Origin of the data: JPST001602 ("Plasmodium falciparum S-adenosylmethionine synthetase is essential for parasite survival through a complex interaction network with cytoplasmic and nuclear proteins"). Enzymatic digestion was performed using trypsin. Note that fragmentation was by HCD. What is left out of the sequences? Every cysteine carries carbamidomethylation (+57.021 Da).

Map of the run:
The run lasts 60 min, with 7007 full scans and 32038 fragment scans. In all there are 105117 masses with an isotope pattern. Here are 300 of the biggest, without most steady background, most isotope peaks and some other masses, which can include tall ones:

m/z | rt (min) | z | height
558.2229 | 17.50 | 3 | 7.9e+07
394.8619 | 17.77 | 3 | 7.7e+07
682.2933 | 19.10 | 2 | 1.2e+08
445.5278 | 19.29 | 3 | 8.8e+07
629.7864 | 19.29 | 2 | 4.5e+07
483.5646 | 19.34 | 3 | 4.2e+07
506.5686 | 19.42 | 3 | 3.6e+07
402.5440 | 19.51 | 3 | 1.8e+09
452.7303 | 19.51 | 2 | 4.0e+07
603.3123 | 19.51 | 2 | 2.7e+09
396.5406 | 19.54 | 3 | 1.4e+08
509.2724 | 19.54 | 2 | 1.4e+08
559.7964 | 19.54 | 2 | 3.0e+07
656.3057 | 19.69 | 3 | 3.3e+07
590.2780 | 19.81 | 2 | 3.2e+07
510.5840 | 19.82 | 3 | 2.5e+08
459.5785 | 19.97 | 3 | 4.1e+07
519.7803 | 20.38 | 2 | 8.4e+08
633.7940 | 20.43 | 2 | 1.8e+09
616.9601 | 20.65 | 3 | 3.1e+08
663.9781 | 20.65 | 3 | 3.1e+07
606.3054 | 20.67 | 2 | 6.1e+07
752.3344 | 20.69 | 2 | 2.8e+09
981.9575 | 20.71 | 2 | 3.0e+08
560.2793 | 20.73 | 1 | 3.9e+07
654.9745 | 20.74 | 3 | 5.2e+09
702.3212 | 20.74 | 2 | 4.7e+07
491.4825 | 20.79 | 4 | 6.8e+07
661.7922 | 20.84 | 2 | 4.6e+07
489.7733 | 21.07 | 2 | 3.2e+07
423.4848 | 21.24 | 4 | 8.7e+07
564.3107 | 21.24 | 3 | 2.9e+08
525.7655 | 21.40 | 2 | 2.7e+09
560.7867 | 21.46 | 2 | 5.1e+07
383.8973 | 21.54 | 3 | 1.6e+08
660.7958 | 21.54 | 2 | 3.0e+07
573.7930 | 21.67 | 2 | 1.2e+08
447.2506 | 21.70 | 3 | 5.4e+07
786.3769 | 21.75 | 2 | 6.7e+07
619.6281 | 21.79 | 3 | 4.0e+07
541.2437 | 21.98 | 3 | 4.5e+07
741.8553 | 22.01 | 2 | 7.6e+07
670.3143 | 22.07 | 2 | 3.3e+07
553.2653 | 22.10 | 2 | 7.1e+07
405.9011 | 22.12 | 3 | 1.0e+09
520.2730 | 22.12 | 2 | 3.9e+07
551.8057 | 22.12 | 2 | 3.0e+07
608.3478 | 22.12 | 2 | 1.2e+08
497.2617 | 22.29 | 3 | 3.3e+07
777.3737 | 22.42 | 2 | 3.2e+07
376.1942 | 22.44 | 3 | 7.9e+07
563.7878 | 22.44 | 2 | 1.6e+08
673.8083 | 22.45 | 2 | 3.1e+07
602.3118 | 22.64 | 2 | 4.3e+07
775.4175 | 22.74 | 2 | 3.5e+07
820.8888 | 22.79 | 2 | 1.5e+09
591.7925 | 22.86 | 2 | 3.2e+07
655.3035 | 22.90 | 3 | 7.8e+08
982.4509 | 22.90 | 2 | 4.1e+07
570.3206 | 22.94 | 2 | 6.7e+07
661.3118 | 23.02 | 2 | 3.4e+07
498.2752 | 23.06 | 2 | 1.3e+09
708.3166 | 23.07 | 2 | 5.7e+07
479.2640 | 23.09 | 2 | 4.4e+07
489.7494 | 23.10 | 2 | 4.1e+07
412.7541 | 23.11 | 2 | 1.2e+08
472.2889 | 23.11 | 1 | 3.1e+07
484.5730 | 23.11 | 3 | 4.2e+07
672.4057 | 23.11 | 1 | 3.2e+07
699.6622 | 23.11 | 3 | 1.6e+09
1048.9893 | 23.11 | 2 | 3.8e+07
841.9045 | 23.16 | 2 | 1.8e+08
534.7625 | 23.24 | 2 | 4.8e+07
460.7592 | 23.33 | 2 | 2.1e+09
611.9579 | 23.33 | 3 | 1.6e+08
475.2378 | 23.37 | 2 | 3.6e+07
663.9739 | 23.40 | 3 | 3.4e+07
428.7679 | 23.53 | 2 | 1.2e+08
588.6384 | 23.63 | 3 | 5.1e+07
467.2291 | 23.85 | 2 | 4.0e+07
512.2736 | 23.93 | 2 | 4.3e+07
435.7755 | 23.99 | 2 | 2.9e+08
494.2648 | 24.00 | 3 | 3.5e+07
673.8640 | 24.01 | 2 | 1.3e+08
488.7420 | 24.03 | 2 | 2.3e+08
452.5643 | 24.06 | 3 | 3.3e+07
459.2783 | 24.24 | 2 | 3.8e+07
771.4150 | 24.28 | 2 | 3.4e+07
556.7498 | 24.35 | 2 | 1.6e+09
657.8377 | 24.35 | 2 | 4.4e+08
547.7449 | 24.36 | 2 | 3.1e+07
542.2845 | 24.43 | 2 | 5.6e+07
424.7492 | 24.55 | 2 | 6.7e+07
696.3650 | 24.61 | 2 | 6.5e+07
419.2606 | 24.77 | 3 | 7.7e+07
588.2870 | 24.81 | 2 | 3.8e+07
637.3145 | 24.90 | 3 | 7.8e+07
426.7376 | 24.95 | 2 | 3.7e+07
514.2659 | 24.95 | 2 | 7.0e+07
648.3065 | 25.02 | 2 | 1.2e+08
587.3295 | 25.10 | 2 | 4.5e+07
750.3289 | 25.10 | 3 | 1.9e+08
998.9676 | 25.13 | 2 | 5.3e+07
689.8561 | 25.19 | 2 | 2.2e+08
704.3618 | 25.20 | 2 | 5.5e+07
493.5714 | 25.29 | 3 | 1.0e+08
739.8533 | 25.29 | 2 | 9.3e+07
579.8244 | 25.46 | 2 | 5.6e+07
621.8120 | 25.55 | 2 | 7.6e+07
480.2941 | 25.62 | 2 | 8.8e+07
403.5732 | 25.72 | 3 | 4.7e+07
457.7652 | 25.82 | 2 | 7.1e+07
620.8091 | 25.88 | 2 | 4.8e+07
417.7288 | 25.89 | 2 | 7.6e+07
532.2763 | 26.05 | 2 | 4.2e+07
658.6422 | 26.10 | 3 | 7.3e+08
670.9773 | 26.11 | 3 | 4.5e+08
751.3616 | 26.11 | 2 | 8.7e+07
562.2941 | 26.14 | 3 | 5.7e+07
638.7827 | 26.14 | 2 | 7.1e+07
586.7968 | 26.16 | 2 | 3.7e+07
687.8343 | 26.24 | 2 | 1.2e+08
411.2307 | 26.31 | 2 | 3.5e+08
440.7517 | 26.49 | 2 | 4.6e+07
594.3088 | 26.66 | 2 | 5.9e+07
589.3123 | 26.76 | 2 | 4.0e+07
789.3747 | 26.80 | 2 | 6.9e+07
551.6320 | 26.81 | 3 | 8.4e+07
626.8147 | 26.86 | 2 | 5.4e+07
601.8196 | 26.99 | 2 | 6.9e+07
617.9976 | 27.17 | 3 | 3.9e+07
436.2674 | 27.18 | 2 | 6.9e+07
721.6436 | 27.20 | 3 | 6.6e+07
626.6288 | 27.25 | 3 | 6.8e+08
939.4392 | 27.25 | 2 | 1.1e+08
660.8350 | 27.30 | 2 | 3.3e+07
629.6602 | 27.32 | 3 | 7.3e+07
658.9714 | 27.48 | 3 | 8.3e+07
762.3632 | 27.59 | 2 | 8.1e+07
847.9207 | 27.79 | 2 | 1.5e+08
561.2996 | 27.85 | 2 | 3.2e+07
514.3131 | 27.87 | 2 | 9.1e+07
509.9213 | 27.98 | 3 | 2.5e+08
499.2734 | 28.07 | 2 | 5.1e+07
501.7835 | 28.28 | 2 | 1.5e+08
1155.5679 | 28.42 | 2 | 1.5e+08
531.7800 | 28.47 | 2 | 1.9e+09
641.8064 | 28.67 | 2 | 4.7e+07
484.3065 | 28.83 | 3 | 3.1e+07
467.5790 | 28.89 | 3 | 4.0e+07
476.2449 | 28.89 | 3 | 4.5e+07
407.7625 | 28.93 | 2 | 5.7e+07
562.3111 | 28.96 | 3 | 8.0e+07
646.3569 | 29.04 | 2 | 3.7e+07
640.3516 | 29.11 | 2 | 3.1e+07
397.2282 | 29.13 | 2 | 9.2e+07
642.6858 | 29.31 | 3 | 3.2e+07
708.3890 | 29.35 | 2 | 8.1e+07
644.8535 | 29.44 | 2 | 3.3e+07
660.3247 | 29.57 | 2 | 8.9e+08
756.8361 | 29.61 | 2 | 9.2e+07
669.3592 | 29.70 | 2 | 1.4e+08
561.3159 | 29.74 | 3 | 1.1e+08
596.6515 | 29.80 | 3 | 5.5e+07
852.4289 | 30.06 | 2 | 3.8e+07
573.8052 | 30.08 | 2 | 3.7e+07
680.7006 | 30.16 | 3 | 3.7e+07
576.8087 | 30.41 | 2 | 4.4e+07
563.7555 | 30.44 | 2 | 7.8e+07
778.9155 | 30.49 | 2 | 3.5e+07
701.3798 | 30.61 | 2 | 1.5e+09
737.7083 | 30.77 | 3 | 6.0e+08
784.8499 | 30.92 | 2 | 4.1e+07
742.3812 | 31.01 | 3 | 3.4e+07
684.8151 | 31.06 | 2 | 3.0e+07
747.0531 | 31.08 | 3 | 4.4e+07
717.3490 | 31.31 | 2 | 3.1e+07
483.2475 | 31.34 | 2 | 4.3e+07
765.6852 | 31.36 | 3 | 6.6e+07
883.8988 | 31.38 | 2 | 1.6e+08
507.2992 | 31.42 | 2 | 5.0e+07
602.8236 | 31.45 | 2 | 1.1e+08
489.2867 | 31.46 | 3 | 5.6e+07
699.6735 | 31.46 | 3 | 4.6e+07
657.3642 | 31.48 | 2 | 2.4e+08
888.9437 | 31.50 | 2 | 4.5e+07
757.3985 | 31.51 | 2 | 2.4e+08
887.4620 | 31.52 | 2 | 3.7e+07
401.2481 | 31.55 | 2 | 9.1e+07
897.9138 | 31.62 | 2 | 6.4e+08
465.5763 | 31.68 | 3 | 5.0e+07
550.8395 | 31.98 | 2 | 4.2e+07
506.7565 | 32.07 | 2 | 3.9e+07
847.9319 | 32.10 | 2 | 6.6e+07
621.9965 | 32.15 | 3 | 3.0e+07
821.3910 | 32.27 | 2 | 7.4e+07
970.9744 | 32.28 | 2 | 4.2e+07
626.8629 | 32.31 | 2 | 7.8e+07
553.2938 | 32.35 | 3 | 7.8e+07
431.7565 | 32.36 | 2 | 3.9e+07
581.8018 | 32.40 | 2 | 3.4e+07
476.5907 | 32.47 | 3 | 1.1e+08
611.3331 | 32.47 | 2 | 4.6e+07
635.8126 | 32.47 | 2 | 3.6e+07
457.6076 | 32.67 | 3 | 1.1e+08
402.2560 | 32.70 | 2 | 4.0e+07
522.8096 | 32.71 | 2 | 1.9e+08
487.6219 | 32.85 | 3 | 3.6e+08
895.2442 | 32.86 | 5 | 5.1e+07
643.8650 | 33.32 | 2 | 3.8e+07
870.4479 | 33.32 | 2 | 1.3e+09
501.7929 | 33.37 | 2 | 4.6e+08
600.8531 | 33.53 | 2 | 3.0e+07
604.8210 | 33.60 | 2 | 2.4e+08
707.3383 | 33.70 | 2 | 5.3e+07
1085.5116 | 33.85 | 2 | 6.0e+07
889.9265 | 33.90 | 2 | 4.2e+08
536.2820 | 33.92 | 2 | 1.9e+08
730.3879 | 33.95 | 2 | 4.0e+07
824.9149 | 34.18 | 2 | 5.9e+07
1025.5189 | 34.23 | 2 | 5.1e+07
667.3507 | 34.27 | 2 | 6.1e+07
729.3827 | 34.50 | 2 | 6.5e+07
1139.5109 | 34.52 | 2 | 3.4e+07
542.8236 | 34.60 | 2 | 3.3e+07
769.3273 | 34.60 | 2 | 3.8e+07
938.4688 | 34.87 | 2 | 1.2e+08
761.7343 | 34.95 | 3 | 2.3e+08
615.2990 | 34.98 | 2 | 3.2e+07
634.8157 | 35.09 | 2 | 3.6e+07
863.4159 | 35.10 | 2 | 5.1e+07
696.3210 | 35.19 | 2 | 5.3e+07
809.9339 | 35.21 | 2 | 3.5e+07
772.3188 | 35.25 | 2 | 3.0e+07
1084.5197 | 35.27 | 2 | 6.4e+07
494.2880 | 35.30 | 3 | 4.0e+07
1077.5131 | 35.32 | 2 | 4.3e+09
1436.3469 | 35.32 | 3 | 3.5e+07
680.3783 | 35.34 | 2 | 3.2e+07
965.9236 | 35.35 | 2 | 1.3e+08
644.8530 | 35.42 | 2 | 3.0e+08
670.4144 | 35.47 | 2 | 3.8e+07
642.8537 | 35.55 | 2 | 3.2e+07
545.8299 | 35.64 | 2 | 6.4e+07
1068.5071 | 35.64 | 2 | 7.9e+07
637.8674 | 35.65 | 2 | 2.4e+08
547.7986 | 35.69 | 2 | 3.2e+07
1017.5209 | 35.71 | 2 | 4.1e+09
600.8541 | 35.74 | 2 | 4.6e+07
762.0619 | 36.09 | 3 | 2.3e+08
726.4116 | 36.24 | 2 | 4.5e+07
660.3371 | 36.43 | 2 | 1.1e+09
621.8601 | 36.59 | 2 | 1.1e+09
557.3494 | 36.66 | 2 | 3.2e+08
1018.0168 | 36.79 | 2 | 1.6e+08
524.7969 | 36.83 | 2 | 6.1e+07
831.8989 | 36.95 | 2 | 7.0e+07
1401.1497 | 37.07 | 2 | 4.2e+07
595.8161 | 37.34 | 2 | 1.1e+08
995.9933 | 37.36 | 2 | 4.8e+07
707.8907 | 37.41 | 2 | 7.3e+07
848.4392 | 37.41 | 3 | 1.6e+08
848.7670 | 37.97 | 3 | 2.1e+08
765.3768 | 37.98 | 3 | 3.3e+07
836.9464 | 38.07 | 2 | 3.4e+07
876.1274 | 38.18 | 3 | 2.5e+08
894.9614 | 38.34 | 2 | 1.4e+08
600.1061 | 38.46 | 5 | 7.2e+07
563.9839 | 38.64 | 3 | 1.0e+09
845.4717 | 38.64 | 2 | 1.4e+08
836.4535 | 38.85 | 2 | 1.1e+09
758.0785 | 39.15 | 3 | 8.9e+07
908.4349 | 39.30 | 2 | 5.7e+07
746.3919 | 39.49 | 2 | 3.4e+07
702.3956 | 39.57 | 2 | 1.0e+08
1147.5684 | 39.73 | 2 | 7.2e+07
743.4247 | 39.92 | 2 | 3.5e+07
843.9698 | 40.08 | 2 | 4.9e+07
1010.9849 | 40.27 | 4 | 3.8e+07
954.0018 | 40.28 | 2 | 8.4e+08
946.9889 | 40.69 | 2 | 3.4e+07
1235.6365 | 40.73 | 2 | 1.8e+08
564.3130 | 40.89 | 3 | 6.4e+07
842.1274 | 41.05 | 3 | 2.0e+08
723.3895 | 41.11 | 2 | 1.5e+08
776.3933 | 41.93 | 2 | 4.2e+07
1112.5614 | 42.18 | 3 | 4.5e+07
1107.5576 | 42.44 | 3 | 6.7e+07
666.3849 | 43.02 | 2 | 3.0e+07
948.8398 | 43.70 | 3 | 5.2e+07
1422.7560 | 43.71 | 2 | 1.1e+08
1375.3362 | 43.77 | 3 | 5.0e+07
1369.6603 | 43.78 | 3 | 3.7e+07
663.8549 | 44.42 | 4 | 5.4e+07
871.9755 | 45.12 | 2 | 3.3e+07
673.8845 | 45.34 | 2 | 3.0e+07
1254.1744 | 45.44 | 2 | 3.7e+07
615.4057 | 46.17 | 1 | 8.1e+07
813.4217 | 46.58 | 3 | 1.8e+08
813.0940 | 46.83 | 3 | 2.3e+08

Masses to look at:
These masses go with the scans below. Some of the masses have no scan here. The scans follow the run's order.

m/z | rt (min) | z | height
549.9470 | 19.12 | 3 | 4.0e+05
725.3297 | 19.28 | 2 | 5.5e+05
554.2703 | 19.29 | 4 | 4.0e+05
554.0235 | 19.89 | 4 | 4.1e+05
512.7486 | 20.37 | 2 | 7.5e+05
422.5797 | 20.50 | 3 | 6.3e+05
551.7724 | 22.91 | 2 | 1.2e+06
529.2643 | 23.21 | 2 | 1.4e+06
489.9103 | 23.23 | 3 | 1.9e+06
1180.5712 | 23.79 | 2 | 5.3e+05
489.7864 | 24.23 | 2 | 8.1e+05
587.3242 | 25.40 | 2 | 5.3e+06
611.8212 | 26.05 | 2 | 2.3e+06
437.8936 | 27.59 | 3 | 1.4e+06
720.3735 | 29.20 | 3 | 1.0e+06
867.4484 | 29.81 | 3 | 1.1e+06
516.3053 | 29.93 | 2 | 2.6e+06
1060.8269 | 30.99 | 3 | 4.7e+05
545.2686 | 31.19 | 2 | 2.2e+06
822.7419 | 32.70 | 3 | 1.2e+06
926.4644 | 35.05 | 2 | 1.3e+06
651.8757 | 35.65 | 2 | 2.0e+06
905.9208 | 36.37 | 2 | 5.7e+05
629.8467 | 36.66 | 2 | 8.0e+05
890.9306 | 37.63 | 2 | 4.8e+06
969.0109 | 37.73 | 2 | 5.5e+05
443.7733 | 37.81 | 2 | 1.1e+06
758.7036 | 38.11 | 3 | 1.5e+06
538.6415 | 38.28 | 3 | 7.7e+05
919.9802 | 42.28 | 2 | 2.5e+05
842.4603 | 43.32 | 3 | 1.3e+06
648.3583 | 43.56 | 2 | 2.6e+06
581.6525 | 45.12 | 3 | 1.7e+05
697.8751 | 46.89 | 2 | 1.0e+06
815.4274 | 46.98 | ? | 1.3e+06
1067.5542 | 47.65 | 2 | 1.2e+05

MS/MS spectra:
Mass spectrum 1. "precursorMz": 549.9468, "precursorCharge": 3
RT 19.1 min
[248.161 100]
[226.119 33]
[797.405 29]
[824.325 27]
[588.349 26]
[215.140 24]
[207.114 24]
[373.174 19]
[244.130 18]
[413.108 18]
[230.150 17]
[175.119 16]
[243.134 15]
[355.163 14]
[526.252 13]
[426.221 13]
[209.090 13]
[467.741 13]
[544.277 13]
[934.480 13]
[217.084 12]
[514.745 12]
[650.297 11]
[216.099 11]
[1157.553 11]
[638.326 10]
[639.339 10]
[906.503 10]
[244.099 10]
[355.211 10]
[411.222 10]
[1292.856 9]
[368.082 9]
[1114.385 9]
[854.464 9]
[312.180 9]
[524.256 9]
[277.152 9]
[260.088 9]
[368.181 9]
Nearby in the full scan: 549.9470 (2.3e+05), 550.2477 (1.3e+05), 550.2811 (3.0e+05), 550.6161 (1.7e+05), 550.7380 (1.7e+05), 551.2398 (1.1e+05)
Candidate: DKEIVEHSAIYDTK (99%)
Explained peaks: 248.16: y2; 526.25: y4; 639.34: y5; 797.41: y7; 934.48: y8; 467.74: y8++; 638.33: y11++; 244.13: b2; 373.17: b3; 426.22: b7++; 230.15: y2-H2O; 226.12: b2-H2O; 355.16: b3-H2O; 544.28: precursor-NH3+++; 215.14: int. EI-CO; 217.08: int. DT; 243.13: int. EI

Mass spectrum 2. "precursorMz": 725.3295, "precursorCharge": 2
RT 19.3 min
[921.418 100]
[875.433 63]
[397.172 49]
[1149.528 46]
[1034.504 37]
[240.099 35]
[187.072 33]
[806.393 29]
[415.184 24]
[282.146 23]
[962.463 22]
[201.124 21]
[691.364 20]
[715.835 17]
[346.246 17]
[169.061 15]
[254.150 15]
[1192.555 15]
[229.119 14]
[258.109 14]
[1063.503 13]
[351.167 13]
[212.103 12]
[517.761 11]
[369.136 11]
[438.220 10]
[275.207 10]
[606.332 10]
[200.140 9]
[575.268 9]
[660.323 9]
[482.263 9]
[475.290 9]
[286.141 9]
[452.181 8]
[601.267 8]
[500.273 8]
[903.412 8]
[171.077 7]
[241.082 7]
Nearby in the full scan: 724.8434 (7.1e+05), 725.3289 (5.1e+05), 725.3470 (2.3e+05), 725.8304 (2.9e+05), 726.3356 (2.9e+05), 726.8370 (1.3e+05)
Candidate: EQETSPGDSMLQK (90%)
Explained peaks: 606.33: y5; 875.43: y8; 438.22: y8++; 962.46: y9; 1063.50: y10; 1192.56: y11; 258.11: b2; 240.10: b2-H2O; 241.08: b2-NH3; 286.14: int. TSP; 601.27: int. PGDSML
Likely co-fragmented peptide: EGLDIDDSEEAKK (2+), giving 187.07: b2; 275.21: y2; 346.25: y3; 415.18: b4; 475.29: y4; 691.36: y6; 806.39: y7; 921.42: y8; 1034.50: y9; 1149.53: y10

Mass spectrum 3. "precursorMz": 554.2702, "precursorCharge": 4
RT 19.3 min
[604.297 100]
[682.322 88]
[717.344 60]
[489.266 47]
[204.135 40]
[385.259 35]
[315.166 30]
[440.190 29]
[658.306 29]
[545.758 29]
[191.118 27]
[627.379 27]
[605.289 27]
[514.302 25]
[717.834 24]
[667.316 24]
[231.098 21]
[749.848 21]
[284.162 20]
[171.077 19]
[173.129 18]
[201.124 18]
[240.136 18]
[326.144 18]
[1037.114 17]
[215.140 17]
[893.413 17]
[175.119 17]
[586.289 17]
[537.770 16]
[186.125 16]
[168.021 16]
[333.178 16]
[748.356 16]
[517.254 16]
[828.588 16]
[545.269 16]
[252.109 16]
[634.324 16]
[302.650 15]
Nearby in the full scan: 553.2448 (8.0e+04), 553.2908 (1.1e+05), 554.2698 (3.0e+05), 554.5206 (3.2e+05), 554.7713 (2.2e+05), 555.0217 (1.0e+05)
Candidate: STHNLEVTEEKNDLN(deam)GVEGK (90%)
Explained peaks: 204.14: y2; 333.18: y3; 489.27: y5; 604.30: y6; 302.65: y6++; 537.77: y10++; 717.34: y13++; 326.14: b3; 440.19: b4; 682.32: b6; 186.13: y2-H2O; 315.17: y3-H2O; 586.29: y6-H2O; 658.31: y12-NH3++; 171.08: b2-H2O; 173.13: int. VT-CO; 201.12: int. VT; 231.10: int. TE; 252.11: int. HN

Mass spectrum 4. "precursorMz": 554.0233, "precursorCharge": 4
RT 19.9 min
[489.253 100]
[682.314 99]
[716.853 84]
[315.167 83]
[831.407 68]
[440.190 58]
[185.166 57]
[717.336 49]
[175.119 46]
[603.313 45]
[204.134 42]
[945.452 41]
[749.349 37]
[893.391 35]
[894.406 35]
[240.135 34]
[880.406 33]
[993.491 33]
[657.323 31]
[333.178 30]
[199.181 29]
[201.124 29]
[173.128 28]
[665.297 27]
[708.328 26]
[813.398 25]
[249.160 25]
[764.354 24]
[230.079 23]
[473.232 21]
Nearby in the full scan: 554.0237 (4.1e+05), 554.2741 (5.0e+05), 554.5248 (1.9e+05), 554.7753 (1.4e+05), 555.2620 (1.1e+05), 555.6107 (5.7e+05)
Compared with scan 3, the neutral mass is about 0.99 Da lighter. Shared peaks include scan 3's b4, b6, y2 and y3. Moved by the same mass, divided by the ion's charge: that scan's y6 to 603.31, y13++ to 716.85.
Candidate: STHNLEVTEEKNDLNGVEGK (90%)
Explained peaks: 204.13: y2; 333.18: y3; 603.31: y6; 831.41: y8; 945.45: y9; 473.23: y9++; 716.85: y13++; 440.19: b4; 682.31: b6; 749.35: b13++; 315.17: y3-H2O; 813.40: y8-H2O; 657.32: y12-H2O++; 708.33: y13-NH3++; 665.30: b6-NH3; 764.35: b7-NH3; 173.13: int. VT-CO; 201.12: int. VT; 230.08: int. ND

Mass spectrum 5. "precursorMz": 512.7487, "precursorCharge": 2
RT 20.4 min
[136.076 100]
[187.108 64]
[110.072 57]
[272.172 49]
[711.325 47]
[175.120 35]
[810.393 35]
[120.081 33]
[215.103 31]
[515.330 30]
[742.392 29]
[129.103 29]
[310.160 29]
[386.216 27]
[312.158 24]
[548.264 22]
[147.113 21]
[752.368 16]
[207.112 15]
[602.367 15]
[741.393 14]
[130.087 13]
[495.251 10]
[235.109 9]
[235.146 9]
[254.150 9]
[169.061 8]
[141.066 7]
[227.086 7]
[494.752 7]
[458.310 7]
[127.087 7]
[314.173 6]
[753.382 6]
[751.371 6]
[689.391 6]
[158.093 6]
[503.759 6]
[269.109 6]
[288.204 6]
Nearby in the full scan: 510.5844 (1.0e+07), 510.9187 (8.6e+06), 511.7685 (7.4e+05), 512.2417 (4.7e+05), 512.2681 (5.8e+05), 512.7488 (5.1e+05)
Candidate: DVVYNVCR (99%)
Explained peaks: 175.12: y1; 548.26: y4; 711.33: y5; 810.39: y6; 215.10: b2; 314.17: b3; 158.09: y1-NH3; 187.11: a2; 136.08: immonium Y

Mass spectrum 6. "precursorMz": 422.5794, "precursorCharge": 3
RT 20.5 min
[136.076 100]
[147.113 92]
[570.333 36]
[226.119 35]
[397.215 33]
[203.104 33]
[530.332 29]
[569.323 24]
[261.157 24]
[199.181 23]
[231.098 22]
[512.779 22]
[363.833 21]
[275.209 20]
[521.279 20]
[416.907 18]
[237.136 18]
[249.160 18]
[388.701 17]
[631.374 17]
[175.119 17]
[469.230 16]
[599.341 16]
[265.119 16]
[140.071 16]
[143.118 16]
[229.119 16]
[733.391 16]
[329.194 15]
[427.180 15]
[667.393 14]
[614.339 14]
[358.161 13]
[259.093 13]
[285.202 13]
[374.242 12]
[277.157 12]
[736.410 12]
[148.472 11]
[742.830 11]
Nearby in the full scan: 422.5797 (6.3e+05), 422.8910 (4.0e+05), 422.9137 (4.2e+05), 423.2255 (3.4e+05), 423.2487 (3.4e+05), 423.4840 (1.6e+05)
Candidate: KLDELHGVINK (99%)
Explained peaks: 147.11: y1; 261.16: y2; 374.24: y3; 530.33: y5; 667.39: y6; 512.78: y9++; 569.32: y10++; 599.34: b5; 736.41: b6; 397.22: b7++; 469.23: b4-NH3; 388.70: b7-NH3++; 416.91: precursor-NH3+++; 358.16: int. LDE

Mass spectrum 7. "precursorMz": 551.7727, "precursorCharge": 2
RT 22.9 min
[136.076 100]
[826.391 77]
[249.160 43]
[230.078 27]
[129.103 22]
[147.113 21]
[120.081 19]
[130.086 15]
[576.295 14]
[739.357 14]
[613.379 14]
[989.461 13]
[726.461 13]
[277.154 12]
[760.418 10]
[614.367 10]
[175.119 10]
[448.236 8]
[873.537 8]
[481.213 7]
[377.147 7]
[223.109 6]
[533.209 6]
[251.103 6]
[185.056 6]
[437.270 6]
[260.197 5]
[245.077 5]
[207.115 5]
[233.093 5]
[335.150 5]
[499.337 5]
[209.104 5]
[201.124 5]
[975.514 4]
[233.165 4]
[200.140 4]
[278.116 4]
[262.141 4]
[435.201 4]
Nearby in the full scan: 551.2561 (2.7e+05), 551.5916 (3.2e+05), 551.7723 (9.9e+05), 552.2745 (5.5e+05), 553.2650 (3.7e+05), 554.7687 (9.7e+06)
Candidate: LYSYQLCR (99%)
Explained peaks: 175.12: y1; 335.15: y2; 448.24: y3; 576.30: y4; 739.36: y5; 826.39: y6; 989.46: y7; 277.15: b2; 249.16: a2; 223.11: int. YS-CO; 233.09: int. YS-H2O; 251.10: int. YS; 136.08: immonium Y

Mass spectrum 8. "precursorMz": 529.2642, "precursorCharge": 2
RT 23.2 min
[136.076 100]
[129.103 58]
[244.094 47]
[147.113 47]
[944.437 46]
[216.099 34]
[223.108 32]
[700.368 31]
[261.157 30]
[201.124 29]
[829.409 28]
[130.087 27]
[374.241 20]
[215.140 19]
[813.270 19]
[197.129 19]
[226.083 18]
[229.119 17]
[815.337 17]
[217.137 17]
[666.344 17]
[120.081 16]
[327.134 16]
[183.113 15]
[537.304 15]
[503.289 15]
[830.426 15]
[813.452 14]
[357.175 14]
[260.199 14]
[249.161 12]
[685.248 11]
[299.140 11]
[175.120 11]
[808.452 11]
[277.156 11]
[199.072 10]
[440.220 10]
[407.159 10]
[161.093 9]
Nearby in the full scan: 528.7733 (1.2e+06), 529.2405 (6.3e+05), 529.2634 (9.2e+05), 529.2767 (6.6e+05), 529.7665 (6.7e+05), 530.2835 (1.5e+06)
Candidate: IDYYNEIK (99%)
Explained peaks: 147.11: y1; 260.20: y2; 503.29: y4; 666.34: y5; 829.41: y6; 944.44: y7; 229.12: b2; 129.10: y1-H2O; 130.09: y1-NH3; 201.12: a2; 407.16: int. YNE; 136.08: immonium Y
Likely co-fragmented peptide: NEIYYLNK (2+), giving 244.09: b2; 261.16: y2; 357.18: b3; 374.24: y3; 537.30: y4; 700.37: y5; 813.45: y6

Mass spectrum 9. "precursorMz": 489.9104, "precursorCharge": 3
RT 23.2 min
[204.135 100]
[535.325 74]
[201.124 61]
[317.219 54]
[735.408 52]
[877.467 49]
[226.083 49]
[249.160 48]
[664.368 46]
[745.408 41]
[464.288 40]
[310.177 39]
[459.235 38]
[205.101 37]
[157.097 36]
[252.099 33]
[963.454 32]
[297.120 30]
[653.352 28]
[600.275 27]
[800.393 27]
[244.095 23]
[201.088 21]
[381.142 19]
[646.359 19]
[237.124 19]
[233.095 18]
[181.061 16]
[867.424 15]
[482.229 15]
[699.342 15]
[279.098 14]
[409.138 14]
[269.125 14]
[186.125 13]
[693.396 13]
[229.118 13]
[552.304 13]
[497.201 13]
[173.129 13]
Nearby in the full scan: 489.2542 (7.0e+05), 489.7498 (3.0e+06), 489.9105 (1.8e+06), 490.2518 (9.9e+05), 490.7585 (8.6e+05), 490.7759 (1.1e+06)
Candidate: LYDIYTVHSNDK (90%)
Explained peaks: 600.28: y5; 699.34: y6; 800.39: y7; 963.45: y8; 482.23: y8++; 249.16: a2
Likely co-fragmented peptide: ENAEAFLGK (2+), giving 204.14: y2; 244.10: b2; 317.22: y3; 464.29: y4; 535.33: y5; 664.37: y6; 735.41: y7

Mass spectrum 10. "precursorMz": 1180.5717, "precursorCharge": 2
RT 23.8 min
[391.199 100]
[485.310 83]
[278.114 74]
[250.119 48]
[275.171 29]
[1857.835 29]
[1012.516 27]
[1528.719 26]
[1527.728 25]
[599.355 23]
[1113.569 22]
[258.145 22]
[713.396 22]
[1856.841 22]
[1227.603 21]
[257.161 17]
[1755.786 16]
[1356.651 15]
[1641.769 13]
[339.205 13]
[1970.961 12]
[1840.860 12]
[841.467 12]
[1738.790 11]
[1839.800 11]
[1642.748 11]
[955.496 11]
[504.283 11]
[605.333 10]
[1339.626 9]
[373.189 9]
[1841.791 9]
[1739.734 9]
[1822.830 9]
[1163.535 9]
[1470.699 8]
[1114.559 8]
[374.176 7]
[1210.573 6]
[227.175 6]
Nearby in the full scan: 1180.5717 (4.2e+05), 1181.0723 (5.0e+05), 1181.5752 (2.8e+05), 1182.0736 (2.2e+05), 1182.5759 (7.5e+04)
Candidate: NYLLTNNGNENTGNQNNPIQK (99%)
Explained peaks: 275.17: y2; 485.31: y4; 599.36: y5; 713.40: y6; 841.47: y7; 955.50: y8; 1012.52: y9; 1113.57: y10; 1227.60: y11; 1356.65: y12; 1470.70: y13; 1527.73: y14; 1641.77: y15; 1755.79: y16; 1856.84: y17; 278.11: b2; 391.20: b3; 504.28: b4; 605.33: b5; 257.16: y2-H2O; 258.15: y2-NH3; 1210.57: y11-NH3; 1339.63: y12-NH3; 1738.79: y16-NH3; 1839.80: y17-NH3; 1114.56: y20-H2O++; 373.19: b3-H2O; 374.18: b3-NH3; 1857.84: b17-H2O; 250.12: a2; 227.18: int. LL; 339.21: int. PIQ; 1528.72: y14 isotope

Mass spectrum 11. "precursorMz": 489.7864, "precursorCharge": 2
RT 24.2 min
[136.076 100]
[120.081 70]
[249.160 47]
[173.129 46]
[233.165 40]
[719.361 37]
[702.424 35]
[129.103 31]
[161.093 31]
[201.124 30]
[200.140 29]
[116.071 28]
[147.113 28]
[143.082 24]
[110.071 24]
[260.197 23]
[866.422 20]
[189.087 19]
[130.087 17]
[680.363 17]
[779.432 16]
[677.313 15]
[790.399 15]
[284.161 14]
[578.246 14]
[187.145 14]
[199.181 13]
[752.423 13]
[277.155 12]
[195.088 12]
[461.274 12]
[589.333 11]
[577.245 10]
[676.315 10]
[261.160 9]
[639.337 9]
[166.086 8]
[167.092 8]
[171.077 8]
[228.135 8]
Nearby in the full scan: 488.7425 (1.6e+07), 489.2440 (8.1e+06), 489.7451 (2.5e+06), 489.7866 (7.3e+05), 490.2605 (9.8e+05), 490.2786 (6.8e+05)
Candidate: YLLQSNIK (99%)
Explained peaks: 147.11: y1; 260.20: y2; 461.27: y4; 589.33: y5; 702.42: y6; 277.16: b2; 129.10: y1-H2O; 130.09: y1-NH3; 249.16: a2; 136.08: immonium Y

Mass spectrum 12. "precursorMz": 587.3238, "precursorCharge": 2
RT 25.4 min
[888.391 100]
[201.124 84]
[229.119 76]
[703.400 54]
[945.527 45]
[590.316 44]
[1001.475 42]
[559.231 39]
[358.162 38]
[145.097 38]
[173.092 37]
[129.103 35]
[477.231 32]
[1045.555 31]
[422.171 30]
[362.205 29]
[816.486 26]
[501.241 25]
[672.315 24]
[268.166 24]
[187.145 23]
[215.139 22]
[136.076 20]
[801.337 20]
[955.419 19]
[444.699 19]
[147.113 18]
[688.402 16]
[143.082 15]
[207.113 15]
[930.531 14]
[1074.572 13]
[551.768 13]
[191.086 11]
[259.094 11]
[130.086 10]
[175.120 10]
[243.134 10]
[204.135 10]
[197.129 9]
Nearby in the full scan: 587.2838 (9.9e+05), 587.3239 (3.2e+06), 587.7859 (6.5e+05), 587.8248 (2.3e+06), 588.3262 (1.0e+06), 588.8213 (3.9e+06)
Candidate: VEEIIIDGTGK (99%)
Explained peaks: 147.11: y1; 204.14: y2; 362.21: y4; 477.23: y5; 590.32: y6; 703.40: y7; 816.49: y8; 945.53: y9; 1074.57: y10; 229.12: b2; 358.16: b3; 129.10: y1-H2O; 130.09: y1-NH3; 201.12: a2; 215.14: int. EI-CO; 243.13: int. EI; 259.09: int. EE

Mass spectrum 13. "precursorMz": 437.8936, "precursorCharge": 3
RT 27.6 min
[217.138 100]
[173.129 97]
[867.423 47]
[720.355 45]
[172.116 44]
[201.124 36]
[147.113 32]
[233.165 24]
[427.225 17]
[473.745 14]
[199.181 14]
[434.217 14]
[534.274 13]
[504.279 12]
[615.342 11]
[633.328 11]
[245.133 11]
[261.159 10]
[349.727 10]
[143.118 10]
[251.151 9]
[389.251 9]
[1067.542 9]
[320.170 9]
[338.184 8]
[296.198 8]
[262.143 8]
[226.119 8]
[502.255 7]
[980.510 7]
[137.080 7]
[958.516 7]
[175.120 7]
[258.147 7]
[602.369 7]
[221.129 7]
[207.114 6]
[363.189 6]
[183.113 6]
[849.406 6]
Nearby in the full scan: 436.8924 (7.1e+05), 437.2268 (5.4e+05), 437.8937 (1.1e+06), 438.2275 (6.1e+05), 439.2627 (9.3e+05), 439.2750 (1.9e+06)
Candidate: MISLFSEDNKK (99%)
Explained peaks: 147.11: y1; 389.25: y3; 504.28: y4; 633.33: y5; 720.36: y6; 867.42: y7; 434.22: y7++; 980.51: y8; 1067.54: y9; 534.27: y9++; 245.13: b2; 849.41: y7-H2O; 217.14: a2; 173.13: int. IS-CO; 183.11: int. IS-H2O; 201.12: int. IS; 233.17: int. LF-CO; 261.16: int. LF

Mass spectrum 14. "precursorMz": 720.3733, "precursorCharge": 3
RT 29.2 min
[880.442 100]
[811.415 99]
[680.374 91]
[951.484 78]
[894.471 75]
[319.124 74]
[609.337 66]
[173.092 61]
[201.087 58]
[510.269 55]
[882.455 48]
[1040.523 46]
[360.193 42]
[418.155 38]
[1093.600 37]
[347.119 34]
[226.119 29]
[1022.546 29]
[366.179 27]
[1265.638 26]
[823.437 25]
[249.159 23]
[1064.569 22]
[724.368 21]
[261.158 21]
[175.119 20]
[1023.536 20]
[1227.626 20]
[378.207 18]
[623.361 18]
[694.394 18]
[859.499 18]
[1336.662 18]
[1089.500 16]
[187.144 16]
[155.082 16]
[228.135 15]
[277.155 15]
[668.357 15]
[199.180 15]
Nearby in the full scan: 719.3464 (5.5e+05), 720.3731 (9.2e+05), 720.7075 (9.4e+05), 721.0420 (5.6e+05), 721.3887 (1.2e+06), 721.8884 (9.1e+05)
Candidate: AEATTLHVAPQGTAMAVSTFR (99%)
Explained peaks: 175.12: y1; 510.27: y4; 609.34: y5; 680.37: y6; 811.42: y7; 882.46: y8; 1040.52: y10; 1265.64: y12; 1336.66: y13; 201.09: b2; 724.37: b7; 823.44: b8; 894.47: b9; 173.09: a2; 226.12: int. PQ

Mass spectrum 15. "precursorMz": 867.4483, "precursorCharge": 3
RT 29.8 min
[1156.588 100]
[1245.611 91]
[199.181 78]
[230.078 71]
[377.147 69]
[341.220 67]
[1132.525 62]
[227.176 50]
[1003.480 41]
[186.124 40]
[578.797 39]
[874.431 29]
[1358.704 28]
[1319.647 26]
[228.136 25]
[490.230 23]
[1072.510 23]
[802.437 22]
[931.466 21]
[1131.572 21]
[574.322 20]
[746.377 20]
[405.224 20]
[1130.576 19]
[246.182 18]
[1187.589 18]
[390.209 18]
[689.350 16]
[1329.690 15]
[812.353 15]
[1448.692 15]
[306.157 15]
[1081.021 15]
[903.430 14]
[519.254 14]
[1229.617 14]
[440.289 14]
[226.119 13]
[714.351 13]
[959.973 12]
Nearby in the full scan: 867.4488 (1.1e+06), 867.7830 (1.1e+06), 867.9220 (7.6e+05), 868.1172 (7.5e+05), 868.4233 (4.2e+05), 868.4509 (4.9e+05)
Candidate: LLNVQNINDKEYPQELDNDVVK (99%)
Explained peaks: 246.18: y2; 574.32: y5; 689.35: y6; 802.44: y7; 931.47: y8; 1156.59: y10; 578.80: y10++; 1319.65: y11; 1448.69: y12; 903.43: y15++; 959.97: y16++; 1081.02: y18++; 1130.58: y19++; 1187.59: y20++; 227.18: b2; 341.22: b3; 440.29: b4; 1072.51: y18-NH3++; 199.18: a2; 226.12: int. PQ; 228.14: int. LN; 230.08: int. ND

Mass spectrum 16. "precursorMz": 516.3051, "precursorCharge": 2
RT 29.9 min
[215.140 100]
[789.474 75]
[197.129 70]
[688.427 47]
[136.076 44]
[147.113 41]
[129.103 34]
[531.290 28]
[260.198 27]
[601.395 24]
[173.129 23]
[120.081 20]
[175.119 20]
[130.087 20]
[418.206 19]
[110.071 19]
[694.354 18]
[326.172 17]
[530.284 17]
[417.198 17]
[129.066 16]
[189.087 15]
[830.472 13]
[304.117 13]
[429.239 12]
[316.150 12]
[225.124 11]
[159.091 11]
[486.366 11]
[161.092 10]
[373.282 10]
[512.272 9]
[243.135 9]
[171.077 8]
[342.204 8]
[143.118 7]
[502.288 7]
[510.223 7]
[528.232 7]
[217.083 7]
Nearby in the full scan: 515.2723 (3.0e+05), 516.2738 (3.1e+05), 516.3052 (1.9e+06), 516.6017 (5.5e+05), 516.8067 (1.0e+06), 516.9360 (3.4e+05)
Candidate: EITSDLLIK (99%)
Explained peaks: 147.11: y1; 260.20: y2; 373.28: y3; 486.37: y4; 601.40: y5; 688.43: y6; 789.47: y7; 243.14: b2; 129.10: y1-H2O; 130.09: y1-NH3; 225.12: b2-H2O; 326.17: b3-H2O; 528.23: b5-H2O; 215.14: a2; 161.09: int. TS-CO; 171.08: int. TS-H2O; 189.09: int. TS; 304.12: int. TSD; 316.15: int. SDL; 342.20: int. DLL; 417.20: int. ITSD; 429.24: int. SDLL

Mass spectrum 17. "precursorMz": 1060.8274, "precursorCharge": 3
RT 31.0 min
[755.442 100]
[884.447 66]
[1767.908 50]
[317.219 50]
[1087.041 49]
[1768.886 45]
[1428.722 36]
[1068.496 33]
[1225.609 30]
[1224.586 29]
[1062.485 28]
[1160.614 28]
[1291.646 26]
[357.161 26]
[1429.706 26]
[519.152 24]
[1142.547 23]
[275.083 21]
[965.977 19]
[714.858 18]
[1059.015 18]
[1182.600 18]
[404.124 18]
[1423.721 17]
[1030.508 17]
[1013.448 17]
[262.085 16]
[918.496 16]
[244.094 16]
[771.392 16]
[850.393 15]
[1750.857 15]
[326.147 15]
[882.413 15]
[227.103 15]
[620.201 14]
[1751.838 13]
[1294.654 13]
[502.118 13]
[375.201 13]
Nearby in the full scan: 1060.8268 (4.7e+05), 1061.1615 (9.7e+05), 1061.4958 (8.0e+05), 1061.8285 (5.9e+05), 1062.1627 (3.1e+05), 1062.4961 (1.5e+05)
Candidate: ITCNEDFQGGGAYPEIHMNQYPNNIGLK (90%)
Explained peaks: 317.22: y3; 755.44: y7; 918.50: y8; 1160.61: y10; 1291.65: y11; 1428.72: y12; 714.86: y12++; 771.39: y13++; 1767.91: y15; 884.45: y15++; 965.98: y16++; 1087.04: y20++; 1224.59: y22++; 1750.86: y15-NH3; 1142.55: y21-NH3++; 357.16: b3-H2O; 227.10: int. PE; 244.09: int. NE; 262.09: int. TC; 275.08: int. CN; 326.15: int. PNN; 404.12: int. CNE; 519.15: int. CNED

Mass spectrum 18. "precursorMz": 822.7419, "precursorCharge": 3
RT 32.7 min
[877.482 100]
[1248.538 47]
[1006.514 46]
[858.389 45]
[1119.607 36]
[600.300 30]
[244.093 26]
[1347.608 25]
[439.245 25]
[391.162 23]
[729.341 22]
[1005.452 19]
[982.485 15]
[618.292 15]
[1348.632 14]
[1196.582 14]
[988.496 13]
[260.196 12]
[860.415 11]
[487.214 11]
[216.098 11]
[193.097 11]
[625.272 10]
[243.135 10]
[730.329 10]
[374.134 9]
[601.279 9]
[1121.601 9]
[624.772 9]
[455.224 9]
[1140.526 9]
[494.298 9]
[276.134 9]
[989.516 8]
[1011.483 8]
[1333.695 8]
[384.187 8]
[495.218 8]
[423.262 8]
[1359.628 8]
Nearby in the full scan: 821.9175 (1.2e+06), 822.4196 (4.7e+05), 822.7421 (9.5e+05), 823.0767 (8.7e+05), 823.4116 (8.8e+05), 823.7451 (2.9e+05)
Candidate: KNEDIEEFQDVIEPTNAAYIK (99%)
Explained peaks: 260.20: y2; 423.26: y3; 494.30: y4; 877.48: y8; 439.25: y8++; 1006.51: y9; 1119.61: y10; 1333.70: y12; 487.21: b4; 600.30: b5; 729.34: b6; 858.39: b7; 1005.45: b8; 1248.54: b10; 624.77: b10++; 1347.61: b11; 216.10: int. TN; 243.14: int. IE; 244.09: int. NE; 276.13: int. FQ; 384.19: int. PTNA; 391.16: int. FQD; 455.22: int. PTNAA; 618.29: int. PTNAAY; 625.27: b10++ isotope

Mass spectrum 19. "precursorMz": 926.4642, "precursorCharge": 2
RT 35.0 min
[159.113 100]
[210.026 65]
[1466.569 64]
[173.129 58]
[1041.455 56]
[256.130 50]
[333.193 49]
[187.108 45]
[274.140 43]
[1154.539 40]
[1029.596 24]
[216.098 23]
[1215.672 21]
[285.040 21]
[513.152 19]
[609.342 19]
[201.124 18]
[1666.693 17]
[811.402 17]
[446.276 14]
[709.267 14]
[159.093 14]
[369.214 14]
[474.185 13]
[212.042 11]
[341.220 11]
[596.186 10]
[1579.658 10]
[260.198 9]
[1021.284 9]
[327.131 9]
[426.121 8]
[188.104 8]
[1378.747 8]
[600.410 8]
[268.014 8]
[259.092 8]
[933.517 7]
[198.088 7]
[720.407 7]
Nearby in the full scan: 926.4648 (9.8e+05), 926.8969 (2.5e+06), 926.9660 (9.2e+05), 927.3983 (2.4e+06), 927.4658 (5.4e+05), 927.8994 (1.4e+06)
Candidate: DLYGNQDINVANQIFK (60%) / NTEEYWNNTVQLVLK selected as M+1 (5%)
More than one peptide fits the precursor and some of the fragments.
Explained peaks (first sequence): 720.41: y6; 933.52: y8; 201.12: a2

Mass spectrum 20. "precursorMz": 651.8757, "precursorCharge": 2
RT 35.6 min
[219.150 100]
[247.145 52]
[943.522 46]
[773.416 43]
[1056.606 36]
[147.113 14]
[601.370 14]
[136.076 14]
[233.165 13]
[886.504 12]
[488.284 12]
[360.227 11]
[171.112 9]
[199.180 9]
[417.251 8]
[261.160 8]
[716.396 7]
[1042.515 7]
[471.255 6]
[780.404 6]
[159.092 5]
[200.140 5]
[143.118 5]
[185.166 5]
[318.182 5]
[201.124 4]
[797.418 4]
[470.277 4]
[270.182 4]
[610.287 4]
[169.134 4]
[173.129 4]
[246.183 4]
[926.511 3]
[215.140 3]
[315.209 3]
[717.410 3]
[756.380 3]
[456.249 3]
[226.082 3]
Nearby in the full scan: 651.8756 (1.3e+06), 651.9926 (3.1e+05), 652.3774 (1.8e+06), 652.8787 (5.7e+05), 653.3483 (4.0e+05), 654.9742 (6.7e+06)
Candidate: FVLGLGDIQNVK (99%)
Explained peaks: 147.11: y1; 246.18: y2; 488.28: y4; 601.37: y5; 716.40: y6; 773.42: y7; 886.50: y8; 1056.61: y10; 247.15: b2; 360.23: b3; 417.25: b4; 943.52: b9; 470.28: y4-H2O; 471.26: y4-NH3; 926.51: b9-NH3; 219.15: a2; 143.12: int. LG-CO; 171.11: int. LG; 270.18: int. VLG

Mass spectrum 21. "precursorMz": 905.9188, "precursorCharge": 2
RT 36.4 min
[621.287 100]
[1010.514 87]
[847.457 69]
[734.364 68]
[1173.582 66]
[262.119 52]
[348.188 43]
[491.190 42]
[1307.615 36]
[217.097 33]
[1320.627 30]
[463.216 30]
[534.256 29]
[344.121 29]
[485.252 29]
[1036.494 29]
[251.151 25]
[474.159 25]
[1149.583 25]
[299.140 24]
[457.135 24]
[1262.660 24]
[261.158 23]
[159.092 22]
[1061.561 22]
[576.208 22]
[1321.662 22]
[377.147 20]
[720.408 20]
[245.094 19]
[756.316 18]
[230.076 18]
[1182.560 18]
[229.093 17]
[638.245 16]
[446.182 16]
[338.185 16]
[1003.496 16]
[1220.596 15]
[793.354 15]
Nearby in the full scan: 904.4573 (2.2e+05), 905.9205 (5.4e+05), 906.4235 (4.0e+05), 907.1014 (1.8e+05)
Candidate: FNNDFYYLLSADSNK (99%)
Explained peaks: 261.16: y2; 348.19: y3; 463.22: y4; 534.26: y5; 621.29: y6; 734.36: y7; 847.46: y8; 1010.51: y9; 1173.58: y10; 1320.63: y11; 262.12: b2; 491.19: b4; 446.18: y4-NH3; 245.09: b2-NH3; 474.16: b4-NH3; 229.09: int. NN; 230.08: int. ND; 344.12: int. NND; 377.15: int. NDF

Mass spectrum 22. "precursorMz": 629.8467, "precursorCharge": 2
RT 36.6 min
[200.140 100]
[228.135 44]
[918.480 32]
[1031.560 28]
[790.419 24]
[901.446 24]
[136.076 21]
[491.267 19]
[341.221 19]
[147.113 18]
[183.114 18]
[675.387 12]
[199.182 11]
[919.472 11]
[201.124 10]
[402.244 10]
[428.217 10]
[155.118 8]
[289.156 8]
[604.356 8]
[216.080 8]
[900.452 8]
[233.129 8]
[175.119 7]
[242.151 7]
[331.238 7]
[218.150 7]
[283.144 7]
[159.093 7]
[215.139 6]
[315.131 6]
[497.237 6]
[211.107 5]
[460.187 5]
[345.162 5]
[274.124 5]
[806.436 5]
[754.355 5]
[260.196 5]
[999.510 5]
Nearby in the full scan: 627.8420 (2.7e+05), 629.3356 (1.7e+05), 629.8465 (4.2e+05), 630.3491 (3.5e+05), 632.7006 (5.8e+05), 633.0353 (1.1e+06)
Candidate: NLIQDAICLAK (99%)
Explained peaks: 147.11: y1; 218.15: y2; 331.24: y3; 491.27: y4; 604.36: y5; 675.39: y6; 790.42: y7; 918.48: y8; 1031.56: y9; 228.14: b2; 341.22: b3; 201.12: y2-NH3; 900.45: y8-H2O; 901.45: y8-NH3; 211.11: b2-NH3; 200.14: a2; 242.15: int. IQ; 274.12: int. IC; 315.13: int. QDA; 345.16: int. AIC; 428.22: int. IQDA; 460.19: int. DAIC

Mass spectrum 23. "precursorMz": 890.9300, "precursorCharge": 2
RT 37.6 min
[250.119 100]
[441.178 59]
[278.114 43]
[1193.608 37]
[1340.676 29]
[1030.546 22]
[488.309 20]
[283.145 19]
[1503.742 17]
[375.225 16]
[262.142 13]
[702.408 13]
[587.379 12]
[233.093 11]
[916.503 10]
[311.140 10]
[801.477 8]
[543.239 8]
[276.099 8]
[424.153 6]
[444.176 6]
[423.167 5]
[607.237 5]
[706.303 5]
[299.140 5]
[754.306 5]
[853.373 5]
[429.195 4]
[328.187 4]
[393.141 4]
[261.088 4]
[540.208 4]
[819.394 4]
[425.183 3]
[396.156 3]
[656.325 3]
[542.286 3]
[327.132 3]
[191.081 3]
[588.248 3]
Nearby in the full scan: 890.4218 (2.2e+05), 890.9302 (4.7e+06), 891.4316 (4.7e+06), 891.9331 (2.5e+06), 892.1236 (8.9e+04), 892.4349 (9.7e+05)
Candidate: NYYFYNDVDVILDK (99%)
Explained peaks: 262.14: y2; 375.23: y3; 488.31: y4; 587.38: y5; 702.41: y6; 801.48: y7; 916.50: y8; 1030.55: y9; 1193.61: y10; 1340.68: y11; 1503.74: y12; 278.11: b2; 441.18: b3; 588.25: b4; 261.09: b2-NH3; 423.17: b3-H2O; 424.15: b3-NH3; 250.12: a2; 283.15: int. YF-CO; 299.14: int. YY-CO; 311.14: int. YF; 327.13: int. YY; 328.19: int. DVI; 393.14: int. YND; 425.18: int. FYN; 444.18: int. NDVD; 540.21: int. FYND

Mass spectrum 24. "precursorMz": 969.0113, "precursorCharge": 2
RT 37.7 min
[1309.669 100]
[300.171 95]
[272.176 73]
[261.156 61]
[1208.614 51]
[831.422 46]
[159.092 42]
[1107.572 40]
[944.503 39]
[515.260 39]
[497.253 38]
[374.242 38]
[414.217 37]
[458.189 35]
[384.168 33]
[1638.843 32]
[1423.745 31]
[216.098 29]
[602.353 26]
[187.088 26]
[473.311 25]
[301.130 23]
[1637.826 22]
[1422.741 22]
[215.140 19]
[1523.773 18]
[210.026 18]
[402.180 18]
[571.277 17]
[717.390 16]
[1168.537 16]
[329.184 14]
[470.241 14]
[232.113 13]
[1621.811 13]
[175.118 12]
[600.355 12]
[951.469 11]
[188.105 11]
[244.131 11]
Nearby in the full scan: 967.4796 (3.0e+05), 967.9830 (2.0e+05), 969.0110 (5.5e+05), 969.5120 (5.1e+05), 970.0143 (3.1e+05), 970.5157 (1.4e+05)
Candidate: IWNTLTTYINDEVINK (99%)
Explained peaks: 261.16: y2; 374.24: y3; 473.31: y4; 602.35: y5; 717.39: y6; 831.42: y7; 944.50: y8; 1107.57: y9; 1208.61: y10; 1309.67: y11; 1422.74: y12; 1523.77: y13; 1637.83: y14; 300.17: b2; 414.22: b3; 515.26: b4; 244.13: y2-NH3; 497.25: b4-H2O; 272.18: a2; 188.11: int. NT-CO; 215.14: int. TL; 216.10: int. NT; 301.13: int. WN; 329.18: int. NTL; 384.17: int. WNT-H2O; 402.18: int. WNT; 458.19: int. NDEV; 159.09: immonium W; 1423.75: y12 isotope; 1638.84: y14 isotope

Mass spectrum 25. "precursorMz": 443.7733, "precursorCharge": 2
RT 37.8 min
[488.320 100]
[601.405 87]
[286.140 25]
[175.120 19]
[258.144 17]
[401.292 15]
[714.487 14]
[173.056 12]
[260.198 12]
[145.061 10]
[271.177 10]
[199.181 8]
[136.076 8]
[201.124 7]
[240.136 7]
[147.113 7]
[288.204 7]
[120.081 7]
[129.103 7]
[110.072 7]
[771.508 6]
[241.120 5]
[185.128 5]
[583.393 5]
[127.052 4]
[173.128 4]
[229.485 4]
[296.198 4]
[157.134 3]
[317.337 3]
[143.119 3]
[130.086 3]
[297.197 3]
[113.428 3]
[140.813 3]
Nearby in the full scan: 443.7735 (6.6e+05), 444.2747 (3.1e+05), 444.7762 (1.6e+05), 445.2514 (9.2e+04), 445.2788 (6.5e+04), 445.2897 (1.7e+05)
Candidate: GVEILSLR (70%) / EKVELIR (10%)
More than one peptide fits the precursor and some of the fragments.
Explained peaks (first sequence): 175.12: y1; 288.20: y2; 488.32: y4; 601.41: y5; 286.14: b3; 271.18: y2-NH3; 583.39: y5-H2O; 129.10: a2; 258.14: a3; 173.13: int. LS-CO; 201.12: int. LS

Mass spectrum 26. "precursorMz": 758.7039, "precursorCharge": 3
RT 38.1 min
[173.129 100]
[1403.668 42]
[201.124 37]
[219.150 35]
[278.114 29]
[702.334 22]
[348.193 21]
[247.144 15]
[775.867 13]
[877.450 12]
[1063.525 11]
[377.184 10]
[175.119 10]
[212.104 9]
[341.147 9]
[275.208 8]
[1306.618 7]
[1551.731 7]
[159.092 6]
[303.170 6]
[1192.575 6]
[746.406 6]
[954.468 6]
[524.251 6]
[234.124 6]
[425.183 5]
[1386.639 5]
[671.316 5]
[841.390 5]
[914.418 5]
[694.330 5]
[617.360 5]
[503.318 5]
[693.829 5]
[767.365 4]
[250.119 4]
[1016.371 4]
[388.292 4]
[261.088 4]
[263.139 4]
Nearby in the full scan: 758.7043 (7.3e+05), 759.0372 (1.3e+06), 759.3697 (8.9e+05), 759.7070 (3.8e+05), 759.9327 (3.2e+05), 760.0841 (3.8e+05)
Candidate: SIFVYNFPNEWMENDIKK (99%)
Explained peaks: 275.21: y2; 388.29: y3; 503.32: y4; 617.36: y5; 746.41: y6; 877.45: y7; 1063.53: y8; 1192.58: y9; 1306.62: y10; 1403.67: y11; 702.33: y11++; 775.87: y12++; 914.42: y14++; 201.12: b2; 348.19: b3; 1386.64: y11-NH3; 693.83: y11-NH3++; 767.37: y12-NH3++; 173.13: a2; 212.10: int. PN; 219.15: int. FV-CO; 247.14: int. FV; 250.12: int. YN-CO; 261.09: int. ME; 263.14: int. VY; 278.11: int. YN; 341.15: int. PNE; 377.18: int. VYN; 425.18: int. YNF; 524.25: int. FVYN; 159.09: immonium W; 694.33: y11-NH3++ isotope

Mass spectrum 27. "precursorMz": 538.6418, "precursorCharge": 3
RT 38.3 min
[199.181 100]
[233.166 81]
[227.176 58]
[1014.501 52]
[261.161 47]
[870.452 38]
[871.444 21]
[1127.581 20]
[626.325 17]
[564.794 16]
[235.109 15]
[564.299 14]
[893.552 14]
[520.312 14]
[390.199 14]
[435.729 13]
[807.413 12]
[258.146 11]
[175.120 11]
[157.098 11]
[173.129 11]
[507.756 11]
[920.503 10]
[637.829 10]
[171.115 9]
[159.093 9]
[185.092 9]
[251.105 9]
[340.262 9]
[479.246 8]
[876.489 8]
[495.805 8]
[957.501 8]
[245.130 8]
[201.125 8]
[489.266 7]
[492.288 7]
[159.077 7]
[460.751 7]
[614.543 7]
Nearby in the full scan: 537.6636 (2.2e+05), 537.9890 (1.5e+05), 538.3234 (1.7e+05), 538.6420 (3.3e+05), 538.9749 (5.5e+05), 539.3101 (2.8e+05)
Candidate: IILFIGSPFHVNEK (99%)
Explained peaks: 390.20: y3; 489.27: y4; 626.33: y5; 870.45: y7; 435.73: y7++; 479.25: y8++; 1014.50: y9; 507.76: y9++; 1127.58: y10; 564.30: y10++; 637.83: y11++; 227.18: b2; 340.26: b3; 258.15: y2-H2O; 199.18: a2; 157.10: int. SP-CO; 171.12: int. IG; 185.09: int. SP; 233.17: int. LF-CO; 245.13: int. PF; 261.16: int. LF

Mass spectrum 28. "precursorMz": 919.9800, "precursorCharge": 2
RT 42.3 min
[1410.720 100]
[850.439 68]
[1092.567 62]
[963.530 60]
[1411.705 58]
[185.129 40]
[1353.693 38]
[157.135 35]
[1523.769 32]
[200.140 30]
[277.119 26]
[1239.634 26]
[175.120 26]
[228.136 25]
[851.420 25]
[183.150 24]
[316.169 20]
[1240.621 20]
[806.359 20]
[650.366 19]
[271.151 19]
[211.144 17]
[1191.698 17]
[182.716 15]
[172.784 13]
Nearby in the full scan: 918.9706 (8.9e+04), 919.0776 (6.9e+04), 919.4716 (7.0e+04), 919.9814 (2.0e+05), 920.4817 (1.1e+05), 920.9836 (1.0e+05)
Candidate: ALMLGNFEIAEYALQR (99%)
Explained peaks: 175.12: y1; 650.37: y5; 850.44: y7; 963.53: y8; 1092.57: y9; 1239.63: y10; 1353.69: y11; 1410.72: y12; 1523.77: y13; 185.13: b2; 316.17: b3; 157.14: a2; 277.12: int. FE

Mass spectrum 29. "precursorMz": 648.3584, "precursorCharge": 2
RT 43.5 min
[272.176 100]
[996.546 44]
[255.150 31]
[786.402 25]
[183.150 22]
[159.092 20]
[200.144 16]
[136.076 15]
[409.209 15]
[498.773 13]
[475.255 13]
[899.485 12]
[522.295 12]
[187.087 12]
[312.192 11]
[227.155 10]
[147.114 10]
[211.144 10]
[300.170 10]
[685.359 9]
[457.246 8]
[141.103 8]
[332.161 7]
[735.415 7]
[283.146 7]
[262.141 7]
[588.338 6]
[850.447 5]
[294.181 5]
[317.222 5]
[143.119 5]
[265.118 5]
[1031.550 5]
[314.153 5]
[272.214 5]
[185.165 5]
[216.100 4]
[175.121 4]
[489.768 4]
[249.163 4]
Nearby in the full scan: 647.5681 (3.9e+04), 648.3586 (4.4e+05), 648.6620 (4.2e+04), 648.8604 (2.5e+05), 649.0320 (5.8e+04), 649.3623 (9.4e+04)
Candidate: WIPLTYIFDK (99%)
Explained peaks: 147.11: y1; 262.14: y2; 409.21: y3; 522.30: y4; 685.36: y5; 786.40: y6; 899.49: y7; 996.55: y8; 498.77: y8++; 300.17: b2; 489.77: y8-H2O++; 272.18: a2; 183.15: int. IP-CO; 211.14: int. IP; 265.12: int. TY; 294.18: int. PLT-H2O; 312.19: int. PLT; 475.26: int. PLTY; 588.34: int. PLTYI; 735.42: int. PLTYIF; 136.08: immonium Y; 159.09: immonium W

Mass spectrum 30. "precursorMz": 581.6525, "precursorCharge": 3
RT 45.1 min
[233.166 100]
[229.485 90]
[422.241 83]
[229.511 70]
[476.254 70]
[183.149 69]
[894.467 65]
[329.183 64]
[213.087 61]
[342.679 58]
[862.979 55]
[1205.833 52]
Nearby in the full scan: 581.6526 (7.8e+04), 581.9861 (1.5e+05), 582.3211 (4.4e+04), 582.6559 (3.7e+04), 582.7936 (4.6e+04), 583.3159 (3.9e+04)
Candidate: FISGAILFEETLFQK (60%)
Explained peaks: 422.24: y3; 894.47: y7; 476.25: b5; 233.17: a2; 329.18: int. ISGA

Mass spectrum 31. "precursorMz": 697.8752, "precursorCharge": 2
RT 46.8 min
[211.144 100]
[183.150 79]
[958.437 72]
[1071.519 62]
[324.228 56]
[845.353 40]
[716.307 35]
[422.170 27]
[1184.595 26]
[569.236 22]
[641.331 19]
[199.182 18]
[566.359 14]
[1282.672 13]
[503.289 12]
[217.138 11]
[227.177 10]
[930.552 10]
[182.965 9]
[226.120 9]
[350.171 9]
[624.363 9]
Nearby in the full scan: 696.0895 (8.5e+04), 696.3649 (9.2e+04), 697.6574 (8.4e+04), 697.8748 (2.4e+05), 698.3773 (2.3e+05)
Candidate: IPLILEFFCDK (99%)
Explained peaks: 422.17: y3; 569.24: y4; 716.31: y5; 845.35: y6; 958.44: y7; 1071.52: y8; 1184.60: y9; 641.33: y10++; 211.14: b2; 324.23: b3; 183.15: a2; 199.18: int. LI-CO; 227.18: int. LI; 503.29: int. ILEF; 566.36: int. PLILE

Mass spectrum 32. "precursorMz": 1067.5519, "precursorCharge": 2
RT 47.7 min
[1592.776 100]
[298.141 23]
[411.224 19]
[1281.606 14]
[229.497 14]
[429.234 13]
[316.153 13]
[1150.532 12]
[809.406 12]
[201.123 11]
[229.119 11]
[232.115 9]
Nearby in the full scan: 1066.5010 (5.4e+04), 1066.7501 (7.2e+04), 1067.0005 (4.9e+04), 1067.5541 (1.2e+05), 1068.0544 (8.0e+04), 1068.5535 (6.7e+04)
Candidate: EVSLLPTLMNDIIENYNR (90%)
Explained peaks: 1150.53: y9; 1281.61: y10; 1592.78: y13; 229.12: b2; 316.15: b3; 429.23: b4; 298.14: b3-H2O; 411.22: b4-H2O; 201.12: a2

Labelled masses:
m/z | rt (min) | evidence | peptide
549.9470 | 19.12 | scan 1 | DKEIVEHSAIYDTK
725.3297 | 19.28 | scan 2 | EQETSPGDSMLQK
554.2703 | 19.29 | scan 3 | STHNLEVTEEKNDLN(deam)GVEGK
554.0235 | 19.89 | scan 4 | STHNLEVTEEKNDLNGVEGK
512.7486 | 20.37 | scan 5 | DVVYNVCR
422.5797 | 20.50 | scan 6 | KLDELHGVINK
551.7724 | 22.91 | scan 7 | LYSYQLCR
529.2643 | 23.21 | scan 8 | IDYYNEIK
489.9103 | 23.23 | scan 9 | LYDIYTVHSNDK
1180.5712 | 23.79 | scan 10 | NYLLTNNGNENTGNQNNPIQK
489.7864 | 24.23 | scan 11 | YLLQSNIK
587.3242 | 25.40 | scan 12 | VEEIIIDGTGK
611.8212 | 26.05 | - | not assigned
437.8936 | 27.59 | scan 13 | MISLFSEDNKK
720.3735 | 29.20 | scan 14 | AEATTLHVAPQGTAMAVSTFR
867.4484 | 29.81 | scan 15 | LLNVQNINDKEYPQELDNDVVK
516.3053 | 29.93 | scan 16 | EITSDLLIK
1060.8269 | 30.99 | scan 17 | ITCNEDFQGGGAYPEIHMNQYPNNIGLK
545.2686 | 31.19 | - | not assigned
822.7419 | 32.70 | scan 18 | KNEDIEEFQDVIEPTNAAYIK
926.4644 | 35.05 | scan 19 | DLYGNQDINVANQIFK (uncertain)
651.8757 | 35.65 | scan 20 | FVLGLGDIQNVK
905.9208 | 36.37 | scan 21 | FNNDFYYLLSADSNK
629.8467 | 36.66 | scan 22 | NLIQDAICLAK
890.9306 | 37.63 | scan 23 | NYYFYNDVDVILDK
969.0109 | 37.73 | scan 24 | IWNTLTTYINDEVINK
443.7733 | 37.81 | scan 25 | GVEILSLR (uncertain)
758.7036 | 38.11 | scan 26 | SIFVYNFPNEWMENDIKK
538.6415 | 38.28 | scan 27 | IILFIGSPFHVNEK
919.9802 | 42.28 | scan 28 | ALMLGNFEIAEYALQR
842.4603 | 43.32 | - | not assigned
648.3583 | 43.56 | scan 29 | WIPLTYIFDK
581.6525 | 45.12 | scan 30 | FISGAILFEETLFQK (uncertain)
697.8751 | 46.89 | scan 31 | IPLILEFFCDK
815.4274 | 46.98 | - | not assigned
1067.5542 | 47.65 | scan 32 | EVSLLPTLMNDIIENYNR